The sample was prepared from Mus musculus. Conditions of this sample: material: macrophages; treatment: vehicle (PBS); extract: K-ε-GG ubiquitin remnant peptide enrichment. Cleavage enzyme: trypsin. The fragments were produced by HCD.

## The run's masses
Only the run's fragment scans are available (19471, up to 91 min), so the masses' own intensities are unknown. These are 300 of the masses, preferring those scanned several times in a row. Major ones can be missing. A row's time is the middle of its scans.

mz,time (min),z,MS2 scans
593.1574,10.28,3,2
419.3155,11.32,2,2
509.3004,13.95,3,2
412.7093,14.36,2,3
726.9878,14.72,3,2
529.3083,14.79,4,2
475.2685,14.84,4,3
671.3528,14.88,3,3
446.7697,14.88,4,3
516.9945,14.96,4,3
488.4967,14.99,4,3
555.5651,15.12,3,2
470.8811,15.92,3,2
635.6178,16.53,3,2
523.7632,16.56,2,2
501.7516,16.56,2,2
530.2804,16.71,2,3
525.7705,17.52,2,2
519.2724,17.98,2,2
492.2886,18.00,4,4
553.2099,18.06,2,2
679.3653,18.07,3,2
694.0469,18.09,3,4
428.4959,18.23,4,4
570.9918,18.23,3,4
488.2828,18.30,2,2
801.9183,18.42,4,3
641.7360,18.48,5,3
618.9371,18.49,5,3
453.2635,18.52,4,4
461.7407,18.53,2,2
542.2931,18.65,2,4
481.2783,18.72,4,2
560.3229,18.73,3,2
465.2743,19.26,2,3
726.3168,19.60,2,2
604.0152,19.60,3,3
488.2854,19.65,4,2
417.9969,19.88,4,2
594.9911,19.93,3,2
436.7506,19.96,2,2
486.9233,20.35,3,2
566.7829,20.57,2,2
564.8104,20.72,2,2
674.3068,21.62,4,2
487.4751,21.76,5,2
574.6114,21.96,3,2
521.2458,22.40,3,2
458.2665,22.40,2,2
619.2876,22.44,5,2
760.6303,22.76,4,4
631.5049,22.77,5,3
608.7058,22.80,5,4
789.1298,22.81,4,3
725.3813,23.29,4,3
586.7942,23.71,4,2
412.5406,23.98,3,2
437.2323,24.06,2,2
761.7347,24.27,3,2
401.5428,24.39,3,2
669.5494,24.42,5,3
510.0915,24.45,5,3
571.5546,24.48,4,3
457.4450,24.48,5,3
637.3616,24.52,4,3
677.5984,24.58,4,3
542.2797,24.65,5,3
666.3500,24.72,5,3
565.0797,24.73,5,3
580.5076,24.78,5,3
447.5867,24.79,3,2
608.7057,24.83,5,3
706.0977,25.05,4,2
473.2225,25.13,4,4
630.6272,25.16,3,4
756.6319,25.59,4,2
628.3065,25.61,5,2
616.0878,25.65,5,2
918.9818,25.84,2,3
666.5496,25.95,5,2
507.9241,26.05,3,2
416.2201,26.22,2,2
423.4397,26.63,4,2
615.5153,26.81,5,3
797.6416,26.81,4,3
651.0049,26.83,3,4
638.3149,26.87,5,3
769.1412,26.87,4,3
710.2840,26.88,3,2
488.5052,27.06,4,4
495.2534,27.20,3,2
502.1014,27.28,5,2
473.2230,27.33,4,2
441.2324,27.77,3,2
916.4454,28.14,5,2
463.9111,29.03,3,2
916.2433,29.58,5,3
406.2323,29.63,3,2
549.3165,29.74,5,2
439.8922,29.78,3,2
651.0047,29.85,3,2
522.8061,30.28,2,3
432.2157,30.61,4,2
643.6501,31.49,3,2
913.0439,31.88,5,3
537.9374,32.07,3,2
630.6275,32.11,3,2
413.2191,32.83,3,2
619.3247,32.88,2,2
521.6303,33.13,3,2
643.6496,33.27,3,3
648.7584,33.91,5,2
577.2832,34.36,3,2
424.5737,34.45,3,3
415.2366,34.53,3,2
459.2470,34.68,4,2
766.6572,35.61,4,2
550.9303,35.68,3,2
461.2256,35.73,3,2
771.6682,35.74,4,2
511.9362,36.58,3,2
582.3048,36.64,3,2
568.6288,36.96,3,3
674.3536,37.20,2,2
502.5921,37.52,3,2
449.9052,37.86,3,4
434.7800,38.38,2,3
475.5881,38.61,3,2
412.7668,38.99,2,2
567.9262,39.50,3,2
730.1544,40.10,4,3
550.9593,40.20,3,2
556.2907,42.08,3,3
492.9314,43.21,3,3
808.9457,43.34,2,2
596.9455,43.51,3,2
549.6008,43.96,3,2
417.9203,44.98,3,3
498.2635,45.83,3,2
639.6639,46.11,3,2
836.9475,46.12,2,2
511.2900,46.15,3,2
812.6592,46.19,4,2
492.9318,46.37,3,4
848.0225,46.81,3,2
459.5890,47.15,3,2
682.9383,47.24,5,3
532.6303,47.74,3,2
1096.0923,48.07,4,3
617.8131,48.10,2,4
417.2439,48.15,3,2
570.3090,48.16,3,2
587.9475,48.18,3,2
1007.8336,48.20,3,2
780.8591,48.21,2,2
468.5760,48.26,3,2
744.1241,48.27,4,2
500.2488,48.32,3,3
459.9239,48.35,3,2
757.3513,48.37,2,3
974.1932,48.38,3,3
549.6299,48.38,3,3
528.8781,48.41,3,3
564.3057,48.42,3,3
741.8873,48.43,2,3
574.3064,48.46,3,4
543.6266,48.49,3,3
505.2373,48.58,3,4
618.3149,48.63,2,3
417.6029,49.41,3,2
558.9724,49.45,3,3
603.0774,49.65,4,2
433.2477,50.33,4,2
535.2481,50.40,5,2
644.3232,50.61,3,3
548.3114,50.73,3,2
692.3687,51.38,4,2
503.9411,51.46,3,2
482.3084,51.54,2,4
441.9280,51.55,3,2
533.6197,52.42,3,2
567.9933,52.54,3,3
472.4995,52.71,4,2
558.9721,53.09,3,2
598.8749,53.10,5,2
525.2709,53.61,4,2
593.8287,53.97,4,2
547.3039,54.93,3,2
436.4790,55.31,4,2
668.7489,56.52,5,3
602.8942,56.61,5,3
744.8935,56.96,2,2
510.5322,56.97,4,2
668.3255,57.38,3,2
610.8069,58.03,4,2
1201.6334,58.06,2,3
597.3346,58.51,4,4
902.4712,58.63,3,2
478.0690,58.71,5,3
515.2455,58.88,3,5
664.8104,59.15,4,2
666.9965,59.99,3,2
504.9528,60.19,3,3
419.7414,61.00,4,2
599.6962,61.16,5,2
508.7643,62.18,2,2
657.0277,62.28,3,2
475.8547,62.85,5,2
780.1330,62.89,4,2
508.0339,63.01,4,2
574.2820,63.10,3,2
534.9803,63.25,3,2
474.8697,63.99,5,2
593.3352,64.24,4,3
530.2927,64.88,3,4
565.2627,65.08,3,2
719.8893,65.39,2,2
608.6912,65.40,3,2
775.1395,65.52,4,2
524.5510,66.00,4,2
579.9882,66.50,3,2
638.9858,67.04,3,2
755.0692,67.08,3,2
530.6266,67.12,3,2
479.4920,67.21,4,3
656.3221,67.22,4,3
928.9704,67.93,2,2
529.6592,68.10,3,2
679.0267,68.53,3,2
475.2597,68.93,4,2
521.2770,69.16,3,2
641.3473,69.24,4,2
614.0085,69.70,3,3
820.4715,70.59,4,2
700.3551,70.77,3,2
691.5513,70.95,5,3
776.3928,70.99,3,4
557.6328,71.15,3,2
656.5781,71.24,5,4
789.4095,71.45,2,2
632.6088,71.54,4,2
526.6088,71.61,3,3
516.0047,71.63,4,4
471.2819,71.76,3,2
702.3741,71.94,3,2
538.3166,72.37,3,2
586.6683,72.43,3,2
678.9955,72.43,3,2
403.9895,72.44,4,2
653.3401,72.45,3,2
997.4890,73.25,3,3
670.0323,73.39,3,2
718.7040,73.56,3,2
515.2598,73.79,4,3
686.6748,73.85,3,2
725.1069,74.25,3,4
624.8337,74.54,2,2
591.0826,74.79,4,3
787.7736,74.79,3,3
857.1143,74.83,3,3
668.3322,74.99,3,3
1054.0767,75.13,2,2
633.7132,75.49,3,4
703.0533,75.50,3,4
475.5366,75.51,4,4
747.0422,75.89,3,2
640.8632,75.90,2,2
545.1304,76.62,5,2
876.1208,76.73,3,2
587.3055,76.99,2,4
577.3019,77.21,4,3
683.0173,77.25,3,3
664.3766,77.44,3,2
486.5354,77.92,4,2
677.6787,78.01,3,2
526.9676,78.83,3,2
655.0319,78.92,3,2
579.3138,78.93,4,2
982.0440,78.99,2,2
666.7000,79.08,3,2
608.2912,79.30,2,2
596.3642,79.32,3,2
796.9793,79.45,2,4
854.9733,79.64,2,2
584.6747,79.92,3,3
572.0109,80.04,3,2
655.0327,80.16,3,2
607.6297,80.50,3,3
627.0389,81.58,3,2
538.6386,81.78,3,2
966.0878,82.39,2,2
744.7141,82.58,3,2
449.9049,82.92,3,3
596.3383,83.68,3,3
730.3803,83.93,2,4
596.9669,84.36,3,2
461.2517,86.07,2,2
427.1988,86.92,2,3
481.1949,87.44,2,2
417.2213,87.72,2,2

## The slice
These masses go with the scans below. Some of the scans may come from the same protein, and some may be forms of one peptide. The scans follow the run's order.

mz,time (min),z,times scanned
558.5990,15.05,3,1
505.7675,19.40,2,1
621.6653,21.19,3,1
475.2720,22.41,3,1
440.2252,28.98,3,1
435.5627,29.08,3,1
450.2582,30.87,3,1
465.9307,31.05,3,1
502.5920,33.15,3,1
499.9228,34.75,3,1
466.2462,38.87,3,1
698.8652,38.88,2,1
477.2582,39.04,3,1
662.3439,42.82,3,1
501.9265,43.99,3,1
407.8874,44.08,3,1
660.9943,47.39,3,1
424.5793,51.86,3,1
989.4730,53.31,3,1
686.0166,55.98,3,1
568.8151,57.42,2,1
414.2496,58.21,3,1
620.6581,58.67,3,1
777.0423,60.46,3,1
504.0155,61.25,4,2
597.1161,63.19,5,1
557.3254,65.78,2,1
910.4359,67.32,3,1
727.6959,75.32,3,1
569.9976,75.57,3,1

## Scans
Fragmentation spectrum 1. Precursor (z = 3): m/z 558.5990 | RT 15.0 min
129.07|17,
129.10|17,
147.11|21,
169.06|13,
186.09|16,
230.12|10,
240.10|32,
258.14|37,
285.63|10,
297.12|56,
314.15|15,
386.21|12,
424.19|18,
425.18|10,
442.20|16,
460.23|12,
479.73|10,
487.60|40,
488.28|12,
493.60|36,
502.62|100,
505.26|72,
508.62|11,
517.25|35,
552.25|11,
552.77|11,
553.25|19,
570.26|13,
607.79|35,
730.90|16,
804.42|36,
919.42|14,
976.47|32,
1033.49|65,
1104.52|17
Assigned peaks:
147.11 → y1 +K
505.26 → y4 +TEQ
804.42 → y6 +GK(gg)
460.23 → y7^2+ +D
976.47 → y8 +G
1033.49 → y9 +G
517.25 → y9^2+
1104.52 → y10 +A
552.77 → y10^2+
186.09 → b2 +QG
314.15 → b3 +Q
442.20 → b4 +Q
570.26 → b5 +Q
129.10 → y1-H2O
258.14 → y2-NH3
386.21 → y3-H2O
479.73 → y8-H2O^2+
607.79 → y11-H2O^2+
169.06 → b2-NH3
297.12 → b3-NH3
424.19 → b4-H2O
425.18 → b4-NH3
552.25 → b5-H2O
129.07 → internal AG
ID: QGQQQAGGDGK(gg)TEQK (99%)
Source protein: Heterogeneous nuclear ribonucleoprotein U (Hnrnpu, Q8VEK3)

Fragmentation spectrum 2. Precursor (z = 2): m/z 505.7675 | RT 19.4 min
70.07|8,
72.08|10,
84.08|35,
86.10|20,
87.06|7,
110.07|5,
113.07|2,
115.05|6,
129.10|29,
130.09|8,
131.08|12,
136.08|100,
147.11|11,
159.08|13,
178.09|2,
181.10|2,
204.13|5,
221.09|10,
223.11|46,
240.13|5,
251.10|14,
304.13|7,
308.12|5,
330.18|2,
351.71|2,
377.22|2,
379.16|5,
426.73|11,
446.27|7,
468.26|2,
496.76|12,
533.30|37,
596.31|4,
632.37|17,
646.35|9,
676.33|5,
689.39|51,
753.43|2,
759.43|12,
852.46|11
Assigned peaks:
147.11 → y1 +K
204.13 → y2 +G
446.27 → y3 +K(gg)
533.30 → y4 +S
632.37 → y5 +V
689.39 → y6 +G
852.46 → y7 +Y
426.73 → y7^2+
159.08 → b2 +AS
379.16 → b4 +YG
129.10 → y1-H2O
130.09 → y1-NH3
304.13 → b3-H2O
131.08 → a2
496.76 → precursor-H2O^2+
221.09 → internal YG
223.11 → internal SY-CO
251.10 → internal SY
308.12 → internal SYG
330.18 → internal SK(gg)
72.08 → immonium V
84.08 → immonium K-NH3
136.08 → immonium Y
ID: ASYGVSK(gg)GK (99%)
Source protein: Heterogeneous nuclear ribonucleoprotein U (Hnrnpu, Q8VEK3)

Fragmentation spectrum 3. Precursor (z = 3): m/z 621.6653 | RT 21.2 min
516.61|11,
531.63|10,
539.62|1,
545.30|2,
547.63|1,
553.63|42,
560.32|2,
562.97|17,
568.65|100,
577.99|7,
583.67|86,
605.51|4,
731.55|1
Assigned peaks: nothing assigned
ID: no peptide assigned

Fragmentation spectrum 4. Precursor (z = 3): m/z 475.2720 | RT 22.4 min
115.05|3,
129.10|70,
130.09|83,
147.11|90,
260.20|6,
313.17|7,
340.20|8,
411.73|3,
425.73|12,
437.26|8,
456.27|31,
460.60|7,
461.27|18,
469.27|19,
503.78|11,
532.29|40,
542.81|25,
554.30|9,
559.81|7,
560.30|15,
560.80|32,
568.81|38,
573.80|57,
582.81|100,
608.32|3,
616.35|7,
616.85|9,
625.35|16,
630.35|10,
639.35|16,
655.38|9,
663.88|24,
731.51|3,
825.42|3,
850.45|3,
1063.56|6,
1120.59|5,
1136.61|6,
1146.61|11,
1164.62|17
Assigned peaks:
147.11 → y1 +K
260.20 → y2 +I
542.81 → y10^2+
663.88 → y11^2+ +K(gg)
340.20 → b2 +PK(gg)
625.35 → b4 +ER
313.17 → b4^2+
850.45 → b6 +PQ
425.73 → b6^2+
503.78 → b8^2+ +VG
1063.56 → b9 +G
532.29 → b9^2+
1164.62 → b10 +T
582.81 → b10^2+
639.35 → b11^2+ +I
129.10 → y1-H2O
130.09 → y1-NH3
608.32 → b4-NH3
1146.61 → b10-H2O
573.80 → b10-H2O^2+
630.35 → b11-H2O^2+
1136.61 → a10
469.27 → precursor-H2O^3+
115.05 → internal GG
ID: PK(gg)ERPQVGGTIK (99%)
Source protein: Cytochrome b-245 light chain (Cyba, Q61462)

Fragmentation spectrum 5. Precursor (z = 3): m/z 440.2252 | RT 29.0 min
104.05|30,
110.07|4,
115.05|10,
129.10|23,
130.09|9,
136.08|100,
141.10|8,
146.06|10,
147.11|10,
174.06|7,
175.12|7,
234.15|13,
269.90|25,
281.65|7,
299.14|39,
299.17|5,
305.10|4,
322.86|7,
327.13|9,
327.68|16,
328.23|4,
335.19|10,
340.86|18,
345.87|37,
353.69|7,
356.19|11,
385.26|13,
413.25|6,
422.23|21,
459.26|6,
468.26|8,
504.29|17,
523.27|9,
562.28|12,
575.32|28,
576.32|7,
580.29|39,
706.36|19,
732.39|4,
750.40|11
Assigned peaks:
147.11 → y1 +K
234.15 → y2 +S
335.19 → y3 +T
422.23 → y4 +S
523.27 → y5 +T
580.29 → y6 +G
750.40 → y8 +GL
327.13 → b2 +YY
129.10 → y1-H2O
130.09 → y1-NH3
562.28 → y6-H2O
281.65 → y6-H2O^2+
732.39 → y8-H2O
299.14 → a2
413.25 → internal K(gg)GL
136.08 → immonium Y
ID: YYK(gg)GLGTSTSK (99%)
Source protein: DNA topoisomerase 2-alpha (Top2a, Q01320)

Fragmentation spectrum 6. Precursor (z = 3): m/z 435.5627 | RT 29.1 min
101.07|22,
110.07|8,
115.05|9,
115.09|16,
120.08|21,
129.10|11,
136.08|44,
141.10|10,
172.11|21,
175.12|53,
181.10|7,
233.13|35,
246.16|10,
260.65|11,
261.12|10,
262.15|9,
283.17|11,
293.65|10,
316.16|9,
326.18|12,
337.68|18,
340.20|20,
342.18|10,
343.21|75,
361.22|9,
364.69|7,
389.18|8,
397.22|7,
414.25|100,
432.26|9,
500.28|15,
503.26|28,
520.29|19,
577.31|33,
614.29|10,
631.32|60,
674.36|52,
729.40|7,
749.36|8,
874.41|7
Assigned peaks:
175.12 → y1 +R
246.16 → y2 +A
343.21 → y3 +P
172.11 → y3^2+
414.25 → y4 +A
577.31 → y5 +Y
674.36 → y6 +P
337.68 → y6^2+
340.20 → b2 +K(gg)P
503.26 → b3 +Y
631.32 → b4 +Q
316.16 → b4^2+
364.69 → b5^2+ +P
326.18 → y3-NH3
397.22 → y4-NH3
614.29 → b4-NH3
874.41 → b6-NH3
233.13 → internal PY-CO
261.12 → internal PY
389.18 → internal PYQ
101.07 → immonium Q
136.08 → immonium Y
ID: K(gg)PYQPYAPAR (99%)
Source protein: T-cell-specific surface glycoprotein CD28 (Cd28, P31041)

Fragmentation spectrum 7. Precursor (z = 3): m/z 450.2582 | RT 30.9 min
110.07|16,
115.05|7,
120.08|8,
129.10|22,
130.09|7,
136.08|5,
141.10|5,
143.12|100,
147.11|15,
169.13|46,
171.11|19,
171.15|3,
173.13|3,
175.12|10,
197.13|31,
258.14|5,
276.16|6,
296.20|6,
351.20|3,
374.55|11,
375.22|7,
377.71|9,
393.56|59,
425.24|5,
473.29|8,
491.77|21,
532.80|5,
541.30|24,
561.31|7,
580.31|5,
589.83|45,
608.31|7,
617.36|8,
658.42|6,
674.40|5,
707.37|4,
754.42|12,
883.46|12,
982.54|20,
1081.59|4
Assigned peaks:
147.11 → y1 +K
276.16 → y2 +E
375.22 → y3 +V
617.36 → y4 +K(gg)
754.42 → y5 +H
377.71 → y5^2+
883.46 → y6 +E
982.54 → y7 +V
491.77 → y7^2+
1081.59 → y8 +V
541.30 → y8^2+
589.83 → y9^2+ +P
393.56 → y9^3+
171.11 → b2 +GI
129.10 → y1-H2O
130.09 → y1-NH3
258.14 → y2-H2O
143.12 → a2
169.13 → internal PV-CO
197.13 → internal PV
296.20 → internal PVV
425.24 → internal PVVE
608.31 → internal VEHK(gg)
110.07 → immonium H
ID: GIPVVEHK(gg)VEK (99%)
Source protein: DNA topoisomerase 2-alpha (Top2a, Q01320) (or a close relative)

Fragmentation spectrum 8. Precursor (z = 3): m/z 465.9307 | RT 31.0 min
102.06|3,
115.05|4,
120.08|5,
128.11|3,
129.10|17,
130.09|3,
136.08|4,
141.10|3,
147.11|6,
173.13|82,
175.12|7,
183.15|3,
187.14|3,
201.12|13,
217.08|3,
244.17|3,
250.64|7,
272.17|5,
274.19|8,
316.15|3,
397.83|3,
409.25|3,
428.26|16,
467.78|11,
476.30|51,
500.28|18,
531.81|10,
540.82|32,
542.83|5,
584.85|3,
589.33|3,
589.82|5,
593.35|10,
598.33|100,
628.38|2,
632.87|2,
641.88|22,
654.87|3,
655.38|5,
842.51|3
Assigned peaks:
175.12 → y1 +R
272.17 → y2 +P
476.30 → y7^2+
540.82 → y8^2+ +E
598.33 → y9^2+ +D
654.87 → y10^2+ +L
201.12 → b2 +SL
316.15 → b3 +D
467.78 → y7-NH3^2+
531.81 → y8-H2O^2+
589.33 → y9-H2O^2+
589.82 → y9-NH3^2+
173.13 → a2
102.06 → immonium E
ID: SLDEPALK(gg)RPR (90%)
Source protein: Mediator of RNA polymerase II transcription subunit 16 (Med16, Q6PGF3)

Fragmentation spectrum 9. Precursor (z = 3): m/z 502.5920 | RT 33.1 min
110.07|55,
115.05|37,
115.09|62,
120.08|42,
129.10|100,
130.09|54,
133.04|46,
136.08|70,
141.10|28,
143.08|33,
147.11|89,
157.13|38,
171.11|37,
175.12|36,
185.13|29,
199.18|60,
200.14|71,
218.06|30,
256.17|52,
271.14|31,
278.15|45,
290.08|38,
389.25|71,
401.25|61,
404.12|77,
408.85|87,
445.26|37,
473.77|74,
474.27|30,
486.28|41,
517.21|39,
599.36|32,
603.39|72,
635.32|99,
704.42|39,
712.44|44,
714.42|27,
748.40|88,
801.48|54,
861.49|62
Assigned peaks:
147.11 → y1 +K
389.25 → y2 +K(gg)
603.39 → y4 +TL
704.42 → y5 +T
801.48 → y6 +P
401.25 → y6^2+
290.08 → b2 +C(cam)E
404.12 → b3 +N
517.21 → b4 +L
129.10 → y1-H2O
130.09 → y1-NH3
486.28 → y8-H2O^2+
133.04 → a1
ID: C(cam)ENLSTPTTLK(gg)K (99%)
Source protein: Huntingtin (Htt, P42859)

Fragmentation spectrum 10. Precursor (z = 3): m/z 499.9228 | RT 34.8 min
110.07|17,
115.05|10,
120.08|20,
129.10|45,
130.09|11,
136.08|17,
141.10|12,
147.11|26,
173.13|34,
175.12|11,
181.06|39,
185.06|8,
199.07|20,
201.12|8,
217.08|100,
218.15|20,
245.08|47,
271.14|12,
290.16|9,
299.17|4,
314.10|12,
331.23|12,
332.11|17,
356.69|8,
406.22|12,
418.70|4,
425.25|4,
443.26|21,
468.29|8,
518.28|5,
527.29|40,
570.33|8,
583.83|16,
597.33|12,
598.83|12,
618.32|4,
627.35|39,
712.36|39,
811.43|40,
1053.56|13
Assigned peaks:
147.11 → y1 +K
218.15 → y2 +A
331.23 → y3 +L
468.29 → y4 +H
597.33 → y5 +E
299.17 → y5^2+
712.36 → y6 +D
356.69 → y6^2+
811.43 → y7 +V
406.22 → y7^2+
1053.56 → y8 +K(gg)
527.29 → y8^2+
583.83 → y9^2+ +L
627.35 → y10^2+ +S
245.08 → b2 +DE
332.11 → b3 +S
129.10 → y1-H2O
130.09 → y1-NH3
201.12 → y2-NH3
290.16 → y5-H2O^2+
518.28 → y8-H2O^2+
314.10 → b3-H2O
217.08 → a2
425.25 → internal SLK(gg)-H2O
443.26 → internal SLK(gg)
570.33 → internal LK(gg)VD
110.07 → immonium H
ID: DESLK(gg)VDEHLAK (99%)
Source protein: Annexin A3 (Anxa3, O35639)

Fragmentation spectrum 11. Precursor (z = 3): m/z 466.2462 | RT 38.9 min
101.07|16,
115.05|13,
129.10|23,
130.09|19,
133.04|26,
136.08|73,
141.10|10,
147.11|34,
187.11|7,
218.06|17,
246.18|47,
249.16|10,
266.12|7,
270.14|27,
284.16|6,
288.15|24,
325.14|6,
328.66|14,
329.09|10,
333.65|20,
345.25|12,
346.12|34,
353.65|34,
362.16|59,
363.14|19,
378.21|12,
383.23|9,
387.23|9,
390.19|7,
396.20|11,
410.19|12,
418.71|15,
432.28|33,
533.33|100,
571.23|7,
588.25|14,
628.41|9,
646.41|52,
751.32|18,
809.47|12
Assigned peaks:
147.11 → y1 +K
246.18 → y2 +V
345.25 → y3 +V
432.28 → y4 +S
533.33 → y5 +T
646.41 → y6 +L
809.47 → y7 +Y
218.06 → b2 +C(cam)G
346.12 → b3 +Q
588.25 → b4 +K(gg)
751.32 → b5 +Y
129.10 → y1-H2O
130.09 → y1-NH3
329.09 → b3-NH3
571.23 → b4-NH3
133.04 → a1
187.11 → internal SV
270.14 → internal TSV-H2O
288.15 → internal TSV
387.23 → internal TSVV
101.07 → immonium Q
136.08 → immonium Y
ID: C(cam)GQK(gg)YLTSVVK (99%)
Source protein: Cytochrome b-245 light chain (Cyba, Q61462)

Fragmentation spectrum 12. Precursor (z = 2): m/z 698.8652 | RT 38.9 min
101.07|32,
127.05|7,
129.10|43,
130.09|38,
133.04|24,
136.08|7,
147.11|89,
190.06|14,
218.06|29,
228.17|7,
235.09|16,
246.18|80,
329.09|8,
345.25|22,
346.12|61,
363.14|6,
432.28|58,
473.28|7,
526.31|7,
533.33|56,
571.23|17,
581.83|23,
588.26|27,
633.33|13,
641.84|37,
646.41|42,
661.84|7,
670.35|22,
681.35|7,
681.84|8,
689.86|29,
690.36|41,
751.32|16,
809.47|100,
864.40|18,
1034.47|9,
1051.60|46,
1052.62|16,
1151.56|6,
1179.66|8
Same neutral mass as scan 11, in a different charge state and at about the same time. The peaks in common include that scan's b5, y1, y2, y3, y4, y5, y6 and y7.
Assigned peaks:
147.11 → y1 +K
246.18 → y2 +V
345.25 → y3 +V
432.28 → y4 +S
533.33 → y5 +T
646.41 → y6 +L
809.47 → y7 +Y
1051.60 → y8 +K(gg)
526.31 → y8^2+
1179.66 → y9 +Q
218.06 → b2 +C(cam)G
346.12 → b3 +Q
588.26 → b4 +K(gg)
751.32 → b5 +Y
864.40 → b6 +L
1151.56 → b9 +TSV
129.10 → y1-H2O
130.09 → y1-NH3
228.17 → y2-H2O
581.83 → y9-NH3^2+
329.09 → b3-NH3
571.23 → b4-NH3
1034.47 → b8-H2O
133.04 → a1
190.06 → a2
689.86 → precursor-H2O^2+
690.36 → precursor-NH3^2+
101.07 → immonium Q
136.08 → immonium Y
ID: C(cam)GQK(gg)YLTSVVK (99%)
Source protein: Cytochrome b-245 light chain (Cyba, Q61462)

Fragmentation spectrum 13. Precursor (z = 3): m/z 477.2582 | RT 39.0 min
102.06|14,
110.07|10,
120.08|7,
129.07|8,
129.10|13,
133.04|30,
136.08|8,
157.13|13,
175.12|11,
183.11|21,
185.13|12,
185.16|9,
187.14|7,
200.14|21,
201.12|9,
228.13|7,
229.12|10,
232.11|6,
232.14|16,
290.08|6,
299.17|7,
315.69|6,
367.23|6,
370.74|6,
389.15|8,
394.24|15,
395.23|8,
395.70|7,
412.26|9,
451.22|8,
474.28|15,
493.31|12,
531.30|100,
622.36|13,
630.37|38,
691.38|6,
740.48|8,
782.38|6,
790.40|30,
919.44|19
Assigned peaks:
175.12 → y1 +R
232.14 → y2 +G
474.28 → y3 +K(gg)
531.30 → y4 +G
630.37 → y5 +V
315.69 → y5^2+
790.40 → y6 +C(cam)
395.70 → y6^2+
919.44 → y7 +E
228.13 → b2 +QV
299.17 → b3 +A
412.26 → b4 +L
451.22 → y7-H2O^2+
394.24 → b4-H2O
395.23 → b4-NH3
493.31 → b5-H2O
622.36 → b6-H2O
782.38 → b7-H2O
200.14 → a2
157.13 → internal AL-CO
185.13 → internal AL
201.12 → internal VE-CO
229.12 → internal VE
290.08 → internal EC(cam)
389.15 → internal VEC(cam)
102.06 → immonium E
133.04 → immonium C(cam)
ID: QVALVEC(cam)VGK(gg)GR (99%)
Source protein: Activin receptor type-1-like (Acvrl1, Q61288)

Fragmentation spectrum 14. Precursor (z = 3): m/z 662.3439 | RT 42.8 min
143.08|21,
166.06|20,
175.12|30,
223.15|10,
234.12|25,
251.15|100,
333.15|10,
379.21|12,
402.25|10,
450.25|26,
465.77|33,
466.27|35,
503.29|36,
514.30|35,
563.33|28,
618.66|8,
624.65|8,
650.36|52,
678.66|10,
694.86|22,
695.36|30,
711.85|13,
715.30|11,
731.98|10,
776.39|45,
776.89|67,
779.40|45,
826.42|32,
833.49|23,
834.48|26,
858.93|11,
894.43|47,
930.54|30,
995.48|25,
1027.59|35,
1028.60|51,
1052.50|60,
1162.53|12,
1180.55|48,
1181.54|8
Assigned peaks:
175.12 → y1 +R
402.25 → y3 +LN
503.29 → y4 +T
650.36 → y5 +F
779.40 → y6 +E
894.43 → y7 +D
995.48 → y8 +T
1052.50 → y9 +G
1180.55 → y11 +GA
711.85 → y12^2+ +K(gg)
251.15 → b2 +LH
379.21 → b3 +Q
450.25 → b4 +A
563.33 → b5 +L
1162.53 → y11-H2O
858.93 → y15-H2O^2+
223.15 → a2
ID: LHQALK(gg)GAGTDEFTLNR (99%)
Source protein: Annexin A3 (Anxa3, O35639)

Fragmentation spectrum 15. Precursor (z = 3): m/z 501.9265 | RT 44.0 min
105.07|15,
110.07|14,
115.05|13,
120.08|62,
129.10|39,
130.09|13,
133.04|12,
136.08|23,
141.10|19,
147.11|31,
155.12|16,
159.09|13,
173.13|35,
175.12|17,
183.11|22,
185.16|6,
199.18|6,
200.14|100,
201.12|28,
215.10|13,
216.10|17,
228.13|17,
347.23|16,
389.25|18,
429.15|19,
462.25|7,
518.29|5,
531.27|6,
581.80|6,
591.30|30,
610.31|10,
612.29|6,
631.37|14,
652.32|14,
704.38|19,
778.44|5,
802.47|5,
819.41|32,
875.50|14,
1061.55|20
Assigned peaks:
147.11 → y1 +K
347.23 → y3 +SI
462.25 → y4 +D
591.30 → y5 +E
704.38 → y6 +I
819.41 → y7 +D
1061.55 → y8 +K(gg)
531.27 → y8^2+
228.13 → b2 +NI
129.10 → y1-H2O
130.09 → y1-NH3
200.14 → a2
ID: NISQK(gg)DIEDSIK (99%)
Source protein: Annexin A3 (Anxa3, O35639)

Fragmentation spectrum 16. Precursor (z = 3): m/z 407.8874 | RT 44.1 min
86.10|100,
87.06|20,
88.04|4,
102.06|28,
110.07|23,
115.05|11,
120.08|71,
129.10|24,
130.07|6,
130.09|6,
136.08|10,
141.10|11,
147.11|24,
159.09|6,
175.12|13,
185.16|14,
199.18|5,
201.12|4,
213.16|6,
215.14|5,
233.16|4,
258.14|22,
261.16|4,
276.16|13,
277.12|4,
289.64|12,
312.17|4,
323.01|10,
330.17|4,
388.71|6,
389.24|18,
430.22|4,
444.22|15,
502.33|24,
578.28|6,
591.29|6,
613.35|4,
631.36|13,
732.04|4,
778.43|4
Assigned peaks:
147.11 → y1 +K
276.16 → y2 +E
389.24 → y3 +L
502.33 → y4 +L
631.36 → y5 +E
778.43 → y6 +F
330.17 → b2 +K(gg)S
444.22 → b3 +N
591.29 → b4 +F
129.10 → y1-H2O
130.09 → y1-NH3
258.14 → y2-H2O
613.35 → y5-H2O
312.17 → b2-H2O
277.12 → internal FE
86.10 → immonium L/I
87.06 → immonium N
102.06 → immonium E
120.08 → immonium F
ID: K(gg)SNFELLEK (99%)
Source protein: Protein-tyrosine kinase 2-beta (Ptk2b, Q9QVP9)

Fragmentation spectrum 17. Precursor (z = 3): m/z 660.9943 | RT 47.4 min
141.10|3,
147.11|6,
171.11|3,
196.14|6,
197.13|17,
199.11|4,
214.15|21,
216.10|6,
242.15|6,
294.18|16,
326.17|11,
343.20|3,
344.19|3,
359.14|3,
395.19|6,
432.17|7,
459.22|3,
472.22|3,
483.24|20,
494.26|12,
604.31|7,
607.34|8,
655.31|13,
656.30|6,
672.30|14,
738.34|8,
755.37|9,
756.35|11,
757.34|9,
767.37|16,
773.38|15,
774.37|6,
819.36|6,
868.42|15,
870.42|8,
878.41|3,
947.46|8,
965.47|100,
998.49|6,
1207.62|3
Assigned peaks:
147.11 → y1 +K
294.18 → y2 +F
494.26 → y4 +AE
607.34 → y5 +L
767.37 → y6 +C(cam)
868.42 → y7 +T
965.47 → y8 +P
483.24 → y8^2+
1207.62 → y9 +K(gg)
604.31 → y9^2+
870.42 → y14^2+
242.15 → b2 +QL
343.20 → b3 +T
774.37 → b7
947.46 → y8-H2O
326.17 → b3-NH3
656.30 → b6-NH3
756.35 → b7-H2O
757.34 → b7-NH3
998.49 → b8-H2O
214.15 → a2
171.11 → internal PT-CO
199.11 → internal PT
216.10 → internal SQ
344.19 → internal TK(gg)
359.14 → internal PTC(cam)
432.17 → internal TSQD
459.22 → internal DTK(gg)
472.22 → internal PTC(cam)L
672.30 → internal PTC(cam)LAE
ID: QLTSQDTK(gg)PTC(cam)LAEFK (99%)
Source protein: Protein-tyrosine kinase 2-beta (Ptk2b, Q9QVP9)

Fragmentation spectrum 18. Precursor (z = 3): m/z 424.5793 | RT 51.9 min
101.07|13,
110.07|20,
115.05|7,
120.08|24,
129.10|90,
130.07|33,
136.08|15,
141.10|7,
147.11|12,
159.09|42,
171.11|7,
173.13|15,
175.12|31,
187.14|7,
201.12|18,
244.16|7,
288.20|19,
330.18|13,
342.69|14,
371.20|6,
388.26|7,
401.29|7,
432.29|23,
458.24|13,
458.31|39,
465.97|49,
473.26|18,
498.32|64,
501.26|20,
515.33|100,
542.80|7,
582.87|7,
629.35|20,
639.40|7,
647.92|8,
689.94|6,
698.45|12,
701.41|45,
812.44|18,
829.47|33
Assigned peaks:
175.12 → y1 +R
288.20 → y2 +L
401.29 → y3 +L
458.31 → y4 +G
515.33 → y5 +G
701.41 → y6 +W
829.47 → y7 +Q
201.12 → b2 +IS
342.69 → y6-NH3^2+
812.44 → y7-NH3
173.13 → a2
115.05 → internal GG
171.11 → internal GL
330.18 → internal SK(gg)
371.20 → internal K(gg)Q
458.24 → internal SK(gg)Q
101.07 → immonium Q
159.09 → immonium W
ID: ISK(gg)QWGGLLR (99%)
Source protein: Phospholipid scramblase 3 (Plscr3, Q9JIZ9)

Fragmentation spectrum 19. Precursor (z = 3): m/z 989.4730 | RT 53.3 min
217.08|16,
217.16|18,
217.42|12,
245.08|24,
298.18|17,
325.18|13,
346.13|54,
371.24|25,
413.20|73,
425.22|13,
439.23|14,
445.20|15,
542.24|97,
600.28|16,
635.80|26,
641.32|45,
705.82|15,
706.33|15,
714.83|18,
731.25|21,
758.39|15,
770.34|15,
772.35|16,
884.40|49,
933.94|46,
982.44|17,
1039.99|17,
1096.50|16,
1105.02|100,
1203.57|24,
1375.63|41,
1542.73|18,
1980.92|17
Assigned peaks:
217.16 → y2 +VV
758.39 → y7
371.24 → b2 +K(gg)K
600.28 → b10^2+
635.80 → b11^2+ +A
714.83 → b13^2+ +SA
1542.73 → b15 +GG
884.40 → b17^2+ +PQ
933.94 → b18^2+ +V
1980.92 → b19 +N
1105.02 → b21^2+ +PM
1375.63 → b26^2+
982.44 → b8-NH3
705.82 → b13-H2O^2+
706.33 → b13-NH3^2+
1096.50 → b21-NH3^2+
217.08 → internal SE
245.08 → internal DE
298.18 → internal PVT
346.13 → internal TDE
413.20 → internal PVTD
439.23 → internal PQVN
445.20 → internal VTDE
542.24 → internal PVTDE
641.32 → internal PVTDEV
ID: K(gg)KPSEGEEEAASAGGPQVNPMPVTDEVV (65%) / KK(gg)PSEGEEEAASAGGPQVNPMPVTDEVV (25%)
The fragments leave the site open.
Source protein: Cytochrome b-245 light chain (Cyba, Q61462)

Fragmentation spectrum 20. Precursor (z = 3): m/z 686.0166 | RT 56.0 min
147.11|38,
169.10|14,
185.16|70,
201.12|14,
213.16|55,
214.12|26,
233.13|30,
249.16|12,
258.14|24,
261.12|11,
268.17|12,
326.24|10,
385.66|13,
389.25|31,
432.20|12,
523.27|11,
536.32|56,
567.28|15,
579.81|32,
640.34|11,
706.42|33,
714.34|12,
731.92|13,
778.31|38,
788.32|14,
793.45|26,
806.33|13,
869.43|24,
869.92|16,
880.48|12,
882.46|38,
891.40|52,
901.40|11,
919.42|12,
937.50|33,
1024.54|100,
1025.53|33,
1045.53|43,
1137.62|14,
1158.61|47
Assigned peaks:
147.11 → y1 +K
389.25 → y2 +K(gg)
536.32 → y3 +F
706.42 → y5 +GI
793.45 → y6 +S
880.48 → y7 +S
937.50 → y8 +G
1024.54 → y9 +S
1137.62 → y10 +L
261.12 → b2 +M(ox)L
806.33 → b7
919.42 → b8 +L
788.32 → b7-H2O
901.40 → b8-H2O
233.13 → a2
201.12 → internal SL
258.14 → internal LSG
ID: M(ox)LENQSSLLSGSSGIFK(gg)K (99%)
Source protein: Monocarboxylate transporter 10 (Slc16a10, Q3U9N9)

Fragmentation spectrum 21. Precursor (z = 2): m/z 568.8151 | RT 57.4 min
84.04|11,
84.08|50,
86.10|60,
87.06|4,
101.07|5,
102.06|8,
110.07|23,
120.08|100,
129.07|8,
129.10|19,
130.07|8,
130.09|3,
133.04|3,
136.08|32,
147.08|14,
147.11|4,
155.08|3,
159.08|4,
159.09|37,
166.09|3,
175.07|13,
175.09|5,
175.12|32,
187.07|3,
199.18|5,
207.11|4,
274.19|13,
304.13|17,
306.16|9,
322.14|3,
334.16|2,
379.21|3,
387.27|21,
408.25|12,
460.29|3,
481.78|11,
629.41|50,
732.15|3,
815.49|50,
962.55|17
Assigned peaks:
175.12 → y1 +R
274.19 → y2 +V
387.27 → y3 +L
629.41 → y4 +K(gg)
815.49 → y5 +W
408.25 → y5^2+
962.55 → y6 +F
481.78 → y6^2+
175.07 → b2 +SS
322.14 → b3 +F
304.13 → b3-H2O
147.08 → a2
306.16 → internal FW-CO
334.16 → internal FW
86.10 → immonium L/I
120.08 → immonium F
159.09 → immonium W
ID: SSFWK(gg)LVR (99%)
Source protein: Microtubule-associated protein 1S (Map1s, Q8C052)

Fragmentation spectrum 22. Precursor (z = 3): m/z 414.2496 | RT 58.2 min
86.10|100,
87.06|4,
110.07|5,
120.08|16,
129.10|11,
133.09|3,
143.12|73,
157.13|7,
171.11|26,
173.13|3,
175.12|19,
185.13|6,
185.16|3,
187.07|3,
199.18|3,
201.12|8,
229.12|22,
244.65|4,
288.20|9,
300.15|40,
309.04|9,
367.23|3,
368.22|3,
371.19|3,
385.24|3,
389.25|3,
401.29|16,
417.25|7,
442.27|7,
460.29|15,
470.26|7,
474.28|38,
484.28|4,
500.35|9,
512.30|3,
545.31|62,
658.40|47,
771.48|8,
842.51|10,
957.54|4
Assigned peaks:
175.12 → y1 +R
417.25 → y2 +K(gg)
474.28 → y3 +G
545.31 → y4 +A
658.40 → y5 +L
771.48 → y6 +L
842.51 → y7 +A
957.54 → y8 +D
171.11 → b2 +AV
470.26 → b5 +LDA
143.12 → a2
157.13 → internal AL-CO
185.13 → internal AL
187.07 → internal DA
201.12 → internal LD-CO
229.12 → internal LD
300.15 → internal LDA
86.10 → immonium L/I
ID: AVLDALLAGK(gg)R (99%)
Source protein: Microtubule-associated protein 1S (Map1s, Q8C052)

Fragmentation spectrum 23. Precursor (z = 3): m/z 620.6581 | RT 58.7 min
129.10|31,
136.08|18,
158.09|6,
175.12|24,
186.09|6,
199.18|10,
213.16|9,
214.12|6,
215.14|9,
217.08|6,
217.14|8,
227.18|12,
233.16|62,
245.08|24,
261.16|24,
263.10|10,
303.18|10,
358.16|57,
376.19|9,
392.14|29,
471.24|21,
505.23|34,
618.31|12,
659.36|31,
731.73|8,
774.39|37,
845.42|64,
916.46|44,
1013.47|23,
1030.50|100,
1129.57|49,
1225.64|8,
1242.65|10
Assigned peaks:
175.12 → y1 +R
303.18 → y2 +Q
659.36 → y4 +NK(gg)
774.39 → y5 +D
845.42 → y6 +A
916.46 → y7 +A
1030.50 → y8 +N
1129.57 → y9 +V
1242.65 → y10 +L
261.16 → b2 +IF
376.19 → b3 +D
505.23 → b4 +E
618.31 → b5 +I
158.09 → y1-NH3
1013.47 → y8-NH3
1225.64 → y10-NH3
233.16 → a2
186.09 → internal NA
199.18 → internal IL-CO
213.16 → internal LV
214.12 → internal VN
217.08 → internal DE-CO
227.18 → internal IL
245.08 → internal DE
263.10 → internal FD
358.16 → internal DEI
392.14 → internal FDE
471.24 → internal DEIL
ID: IFDEILVNAADNK(gg)QR (99%)
Source protein: DNA topoisomerase 2-alpha (Top2a, Q01320) (or a close relative)

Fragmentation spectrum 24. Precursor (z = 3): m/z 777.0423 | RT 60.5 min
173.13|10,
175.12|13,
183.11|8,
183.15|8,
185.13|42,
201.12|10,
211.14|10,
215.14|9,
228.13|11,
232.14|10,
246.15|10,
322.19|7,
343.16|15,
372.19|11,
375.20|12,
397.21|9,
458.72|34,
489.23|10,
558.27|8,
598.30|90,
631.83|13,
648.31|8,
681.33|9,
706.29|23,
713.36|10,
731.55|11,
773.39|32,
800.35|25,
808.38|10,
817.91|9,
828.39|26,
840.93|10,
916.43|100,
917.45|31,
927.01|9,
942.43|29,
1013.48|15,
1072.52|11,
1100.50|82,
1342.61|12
Assigned peaks:
175.12 → y1 +R
598.30 → y4 +PYY
828.39 → y6 +TE
942.43 → y7 +N
1013.48 → y8 +A
1100.50 → y9 +S
808.38 → y12^2+ +C(cam)LK(gg)
185.13 → b2 +AI
397.21 → b4-H2O
ID: AIETALDC(cam)LK(gg)SANTEPYYR (99%)
Source protein: Transformation/transcription domain-associated protein (Trrap, A0A1D5RLL4)

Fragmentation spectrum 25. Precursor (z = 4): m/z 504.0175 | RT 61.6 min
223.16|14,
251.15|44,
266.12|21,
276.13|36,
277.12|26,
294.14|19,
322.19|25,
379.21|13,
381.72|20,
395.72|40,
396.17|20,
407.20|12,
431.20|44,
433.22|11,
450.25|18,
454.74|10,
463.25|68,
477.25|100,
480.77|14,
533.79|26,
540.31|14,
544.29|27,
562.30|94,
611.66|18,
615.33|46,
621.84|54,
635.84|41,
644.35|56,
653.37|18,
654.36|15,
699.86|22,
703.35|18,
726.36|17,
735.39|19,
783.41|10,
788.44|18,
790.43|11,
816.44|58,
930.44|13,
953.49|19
Assigned peaks: nothing assigned
ID: unknown

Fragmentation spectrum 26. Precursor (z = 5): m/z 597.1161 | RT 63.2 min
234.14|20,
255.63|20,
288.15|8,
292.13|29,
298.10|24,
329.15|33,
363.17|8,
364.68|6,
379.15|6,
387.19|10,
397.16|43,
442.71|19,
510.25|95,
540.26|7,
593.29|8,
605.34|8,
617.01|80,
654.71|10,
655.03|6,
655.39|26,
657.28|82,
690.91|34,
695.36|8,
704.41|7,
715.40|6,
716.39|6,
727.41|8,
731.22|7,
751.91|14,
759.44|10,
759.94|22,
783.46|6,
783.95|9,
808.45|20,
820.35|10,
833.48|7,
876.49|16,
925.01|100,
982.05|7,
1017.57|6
Assigned peaks: nothing assigned
ID: no reliable match

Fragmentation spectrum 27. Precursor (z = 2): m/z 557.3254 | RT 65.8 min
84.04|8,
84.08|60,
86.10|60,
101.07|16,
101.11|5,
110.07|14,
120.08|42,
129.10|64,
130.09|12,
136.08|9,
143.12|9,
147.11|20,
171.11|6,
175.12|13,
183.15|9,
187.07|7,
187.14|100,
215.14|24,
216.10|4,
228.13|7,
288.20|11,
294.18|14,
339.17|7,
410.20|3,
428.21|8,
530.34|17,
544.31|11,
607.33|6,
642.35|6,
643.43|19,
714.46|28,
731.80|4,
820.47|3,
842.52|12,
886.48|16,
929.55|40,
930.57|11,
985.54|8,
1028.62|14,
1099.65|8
Assigned peaks:
147.11 → y1 +K
294.18 → y2 +F
886.48 → y7
985.54 → y8 +V
820.47 → b7
129.10 → y1-H2O
130.09 → y1-NH3
101.11 → a1
84.08 → immonium K-NH3
86.10 → immonium L/I
120.08 → immonium F
ID: KVFNFALFK (75%) / something unlisted (25%)
Source protein: Monocarboxylate transporter 10 (Slc16a10, Q3U9N9), if the peptide is right

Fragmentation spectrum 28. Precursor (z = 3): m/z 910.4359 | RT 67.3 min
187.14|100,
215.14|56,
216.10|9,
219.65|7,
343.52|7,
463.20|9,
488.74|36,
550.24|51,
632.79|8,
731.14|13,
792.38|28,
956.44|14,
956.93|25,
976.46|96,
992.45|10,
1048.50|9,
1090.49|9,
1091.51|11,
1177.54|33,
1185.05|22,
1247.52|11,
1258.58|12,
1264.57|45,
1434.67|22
Assigned peaks:
463.20 → y3 +QC(cam)R
550.24 → y4 +S
792.38 → y5 +K(gg)
976.46 → y7 +PS
488.74 → y7^2+
1177.54 → y9 +SN
1264.57 → y10 +S
632.79 → y10^2+
1434.67 → y12 +GL
956.44 → y16^2+
1048.50 → y18^2+ +LA
215.14 → b2 +TL
187.14 → a2
216.10 → internal TN
ID: TLFGTNLASQFDGLSSNPSK(gg)SQC(cam)R (90%)
Source protein: Huntingtin (Htt, P42859)

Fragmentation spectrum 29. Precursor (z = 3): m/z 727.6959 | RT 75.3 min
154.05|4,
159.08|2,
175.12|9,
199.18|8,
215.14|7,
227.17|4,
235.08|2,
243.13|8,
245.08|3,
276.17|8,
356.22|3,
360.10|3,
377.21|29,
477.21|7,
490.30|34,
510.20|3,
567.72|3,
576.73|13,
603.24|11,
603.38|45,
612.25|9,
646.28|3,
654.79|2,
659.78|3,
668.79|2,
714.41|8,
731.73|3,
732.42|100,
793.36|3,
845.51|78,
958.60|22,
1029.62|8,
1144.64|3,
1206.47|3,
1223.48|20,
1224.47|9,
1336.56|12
Assigned peaks:
175.12 → y1 +R
276.17 → y2 +T
377.21 → y3 +T
490.30 → y4 +L
603.38 → y5 +I
732.42 → y6 +E
845.51 → y7 +I
958.60 → y8 +L
1029.62 → y9 +A
1144.64 → y10 +D
235.08 → b2 +SM(ox)
477.21 → b3 +K(gg)
793.36 → b7
576.73 → b10^2+ +DED
1223.48 → b11 +A
612.25 → b11^2+
1336.56 → b12 +L
668.79 → b12^2+
714.41 → y6-H2O
510.20 → b9-H2O^2+
567.72 → b10-H2O^2+
1206.47 → b11-NH3
603.24 → b11-H2O^2+
659.78 → b12-H2O^2+
159.08 → internal GT
199.18 → internal LI-CO
215.14 → internal LT
227.17 → internal LI
243.13 → internal IE
245.08 → internal DE
356.22 → internal LIE
360.10 → internal DED
ID: SM(ox)K(gg)GTGTDEDALIEILTTR (99%)
Source protein: Annexin A3 (Anxa3, O35639)

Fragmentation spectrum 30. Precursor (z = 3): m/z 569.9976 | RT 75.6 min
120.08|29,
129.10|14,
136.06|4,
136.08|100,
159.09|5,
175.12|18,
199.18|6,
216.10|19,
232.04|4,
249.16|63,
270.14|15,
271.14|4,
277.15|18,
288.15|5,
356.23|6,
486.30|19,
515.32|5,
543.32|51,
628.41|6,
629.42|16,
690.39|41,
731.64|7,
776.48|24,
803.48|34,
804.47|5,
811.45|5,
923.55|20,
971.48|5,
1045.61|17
Assigned peaks:
175.12 → y1 +R
486.30 → y4 +PLT
543.32 → y5 +G
690.39 → y6 +F
803.48 → y7 +L
1045.61 → y8 +K(gg)
277.15 → b2 +YL
249.16 → a2
270.14 → internal TSV-H2O
288.15 → internal TSV
356.23 → internal K(gg)L
120.08 → immonium F
136.08 → immonium Y
ID: YLTSVVK(gg)LFGPLTR (99%)
Source protein: Cytochrome b-245 light chain (Cyba, Q61462)

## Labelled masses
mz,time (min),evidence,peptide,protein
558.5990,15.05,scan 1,QGQQQAGGDGK(gg)TEQK,Hnrnpu
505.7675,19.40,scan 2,ASYGVSK(gg)GK,Hnrnpu
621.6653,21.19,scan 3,unknown,-
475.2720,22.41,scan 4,PK(gg)ERPQVGGTIK,Cyba
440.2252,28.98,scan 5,YYK(gg)GLGTSTSK,Top2a
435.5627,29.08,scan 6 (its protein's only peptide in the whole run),K(gg)PYQPYAPAR,Cd28 (rests on one peptide)
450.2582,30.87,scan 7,GIPVVEHK(gg)VEK,Top2a (or a close relative)
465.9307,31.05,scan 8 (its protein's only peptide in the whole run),SLDEPALK(gg)RPR,Med16 (rests on one peptide)
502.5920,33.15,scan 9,C(cam)ENLSTPTTLK(gg)K,Htt
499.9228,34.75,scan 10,DESLK(gg)VDEHLAK,Anxa3
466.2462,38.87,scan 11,C(cam)GQK(gg)YLTSVVK,Cyba
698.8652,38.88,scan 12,C(cam)GQK(gg)YLTSVVK,Cyba
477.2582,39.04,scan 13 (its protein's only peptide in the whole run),QVALVEC(cam)VGK(gg)GR,Acvrl1 (rests on one peptide)
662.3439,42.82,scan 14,LHQALK(gg)GAGTDEFTLNR,Anxa3
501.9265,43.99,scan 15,NISQK(gg)DIEDSIK,Anxa3
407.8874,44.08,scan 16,K(gg)SNFELLEK,Ptk2b
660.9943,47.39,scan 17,QLTSQDTK(gg)PTC(cam)LAEFK,Ptk2b
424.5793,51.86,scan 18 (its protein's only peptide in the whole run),ISK(gg)QWGGLLR,Plscr3 (rests on one peptide)
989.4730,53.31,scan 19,K(gg)KPSEGEEEAASAGGPQVNPMPVTDEVV (site uncertain),Cyba
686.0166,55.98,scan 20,M(ox)LENQSSLLSGSSGIFK(gg)K,Slc16a10
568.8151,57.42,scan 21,SSFWK(gg)LVR,Map1s
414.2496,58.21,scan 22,AVLDALLAGK(gg)R,Map1s
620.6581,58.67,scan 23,IFDEILVNAADNK(gg)QR,Top2a (or a close relative)
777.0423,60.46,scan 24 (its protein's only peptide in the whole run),AIETALDC(cam)LK(gg)SANTEPYYR,Trrap (rests on one peptide)
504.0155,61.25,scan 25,unknown,-
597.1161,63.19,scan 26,unknown,-
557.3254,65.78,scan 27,KVFNFALFK (uncertain),"Slc16a10, if the peptide is right"
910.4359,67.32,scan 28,TLFGTNLASQFDGLSSNPSK(gg)SQC(cam)R,Htt
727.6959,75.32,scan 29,SM(ox)K(gg)GTGTDEDALIEILTTR,Anxa3
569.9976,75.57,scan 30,YLTSVVK(gg)LFGPLTR,Cyba

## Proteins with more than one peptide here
- Scans 1 and 2: 2 peptides of Heterogeneous nuclear ribonucleoprotein U (Hnrnpu, Q8VEK3). These scans cover residues 200-214 and 301-309 of its 800 residues.
- Scans 4, 11, 12, 19 and 30: 4 peptides of Cytochrome b-245 light chain (Cyba, Q61462). These scans cover residues 68-85, 138-149 and 165-192 of its 192 residues.
- Scans 5, 7 and 23: 3 peptides of DNA topoisomerase 2-alpha (Top2a, Q01320). These scans cover residues 83-97, 123-133 and 611-621 of its 1528 residues. 2 of the peptides could also come from a close relative.
- Scans 9 and 28: 2 peptides of Huntingtin (Htt, P42859). These scans cover residues 1298-1321 and 1940-1951 of its 3119 residues.
- Scans 10, 14, 15 and 29: 4 peptides of Annexin A3 (Anxa3, O35639). These scans cover residues 102-120, 165-176, 218-229 and 258-274 of its 323 residues.
- Scans 16 and 17: 2 peptides of Protein-tyrosine kinase 2-beta (Ptk2b, Q9QVP9). These scans cover residues 198-206 and 288-303 of its 1009 residues.
- Scans 21 and 22: 2 peptides of Microtubule-associated protein 1S (Map1s, Q8C052). These scans cover residues 266-273 and 905-915 of its 973 residues.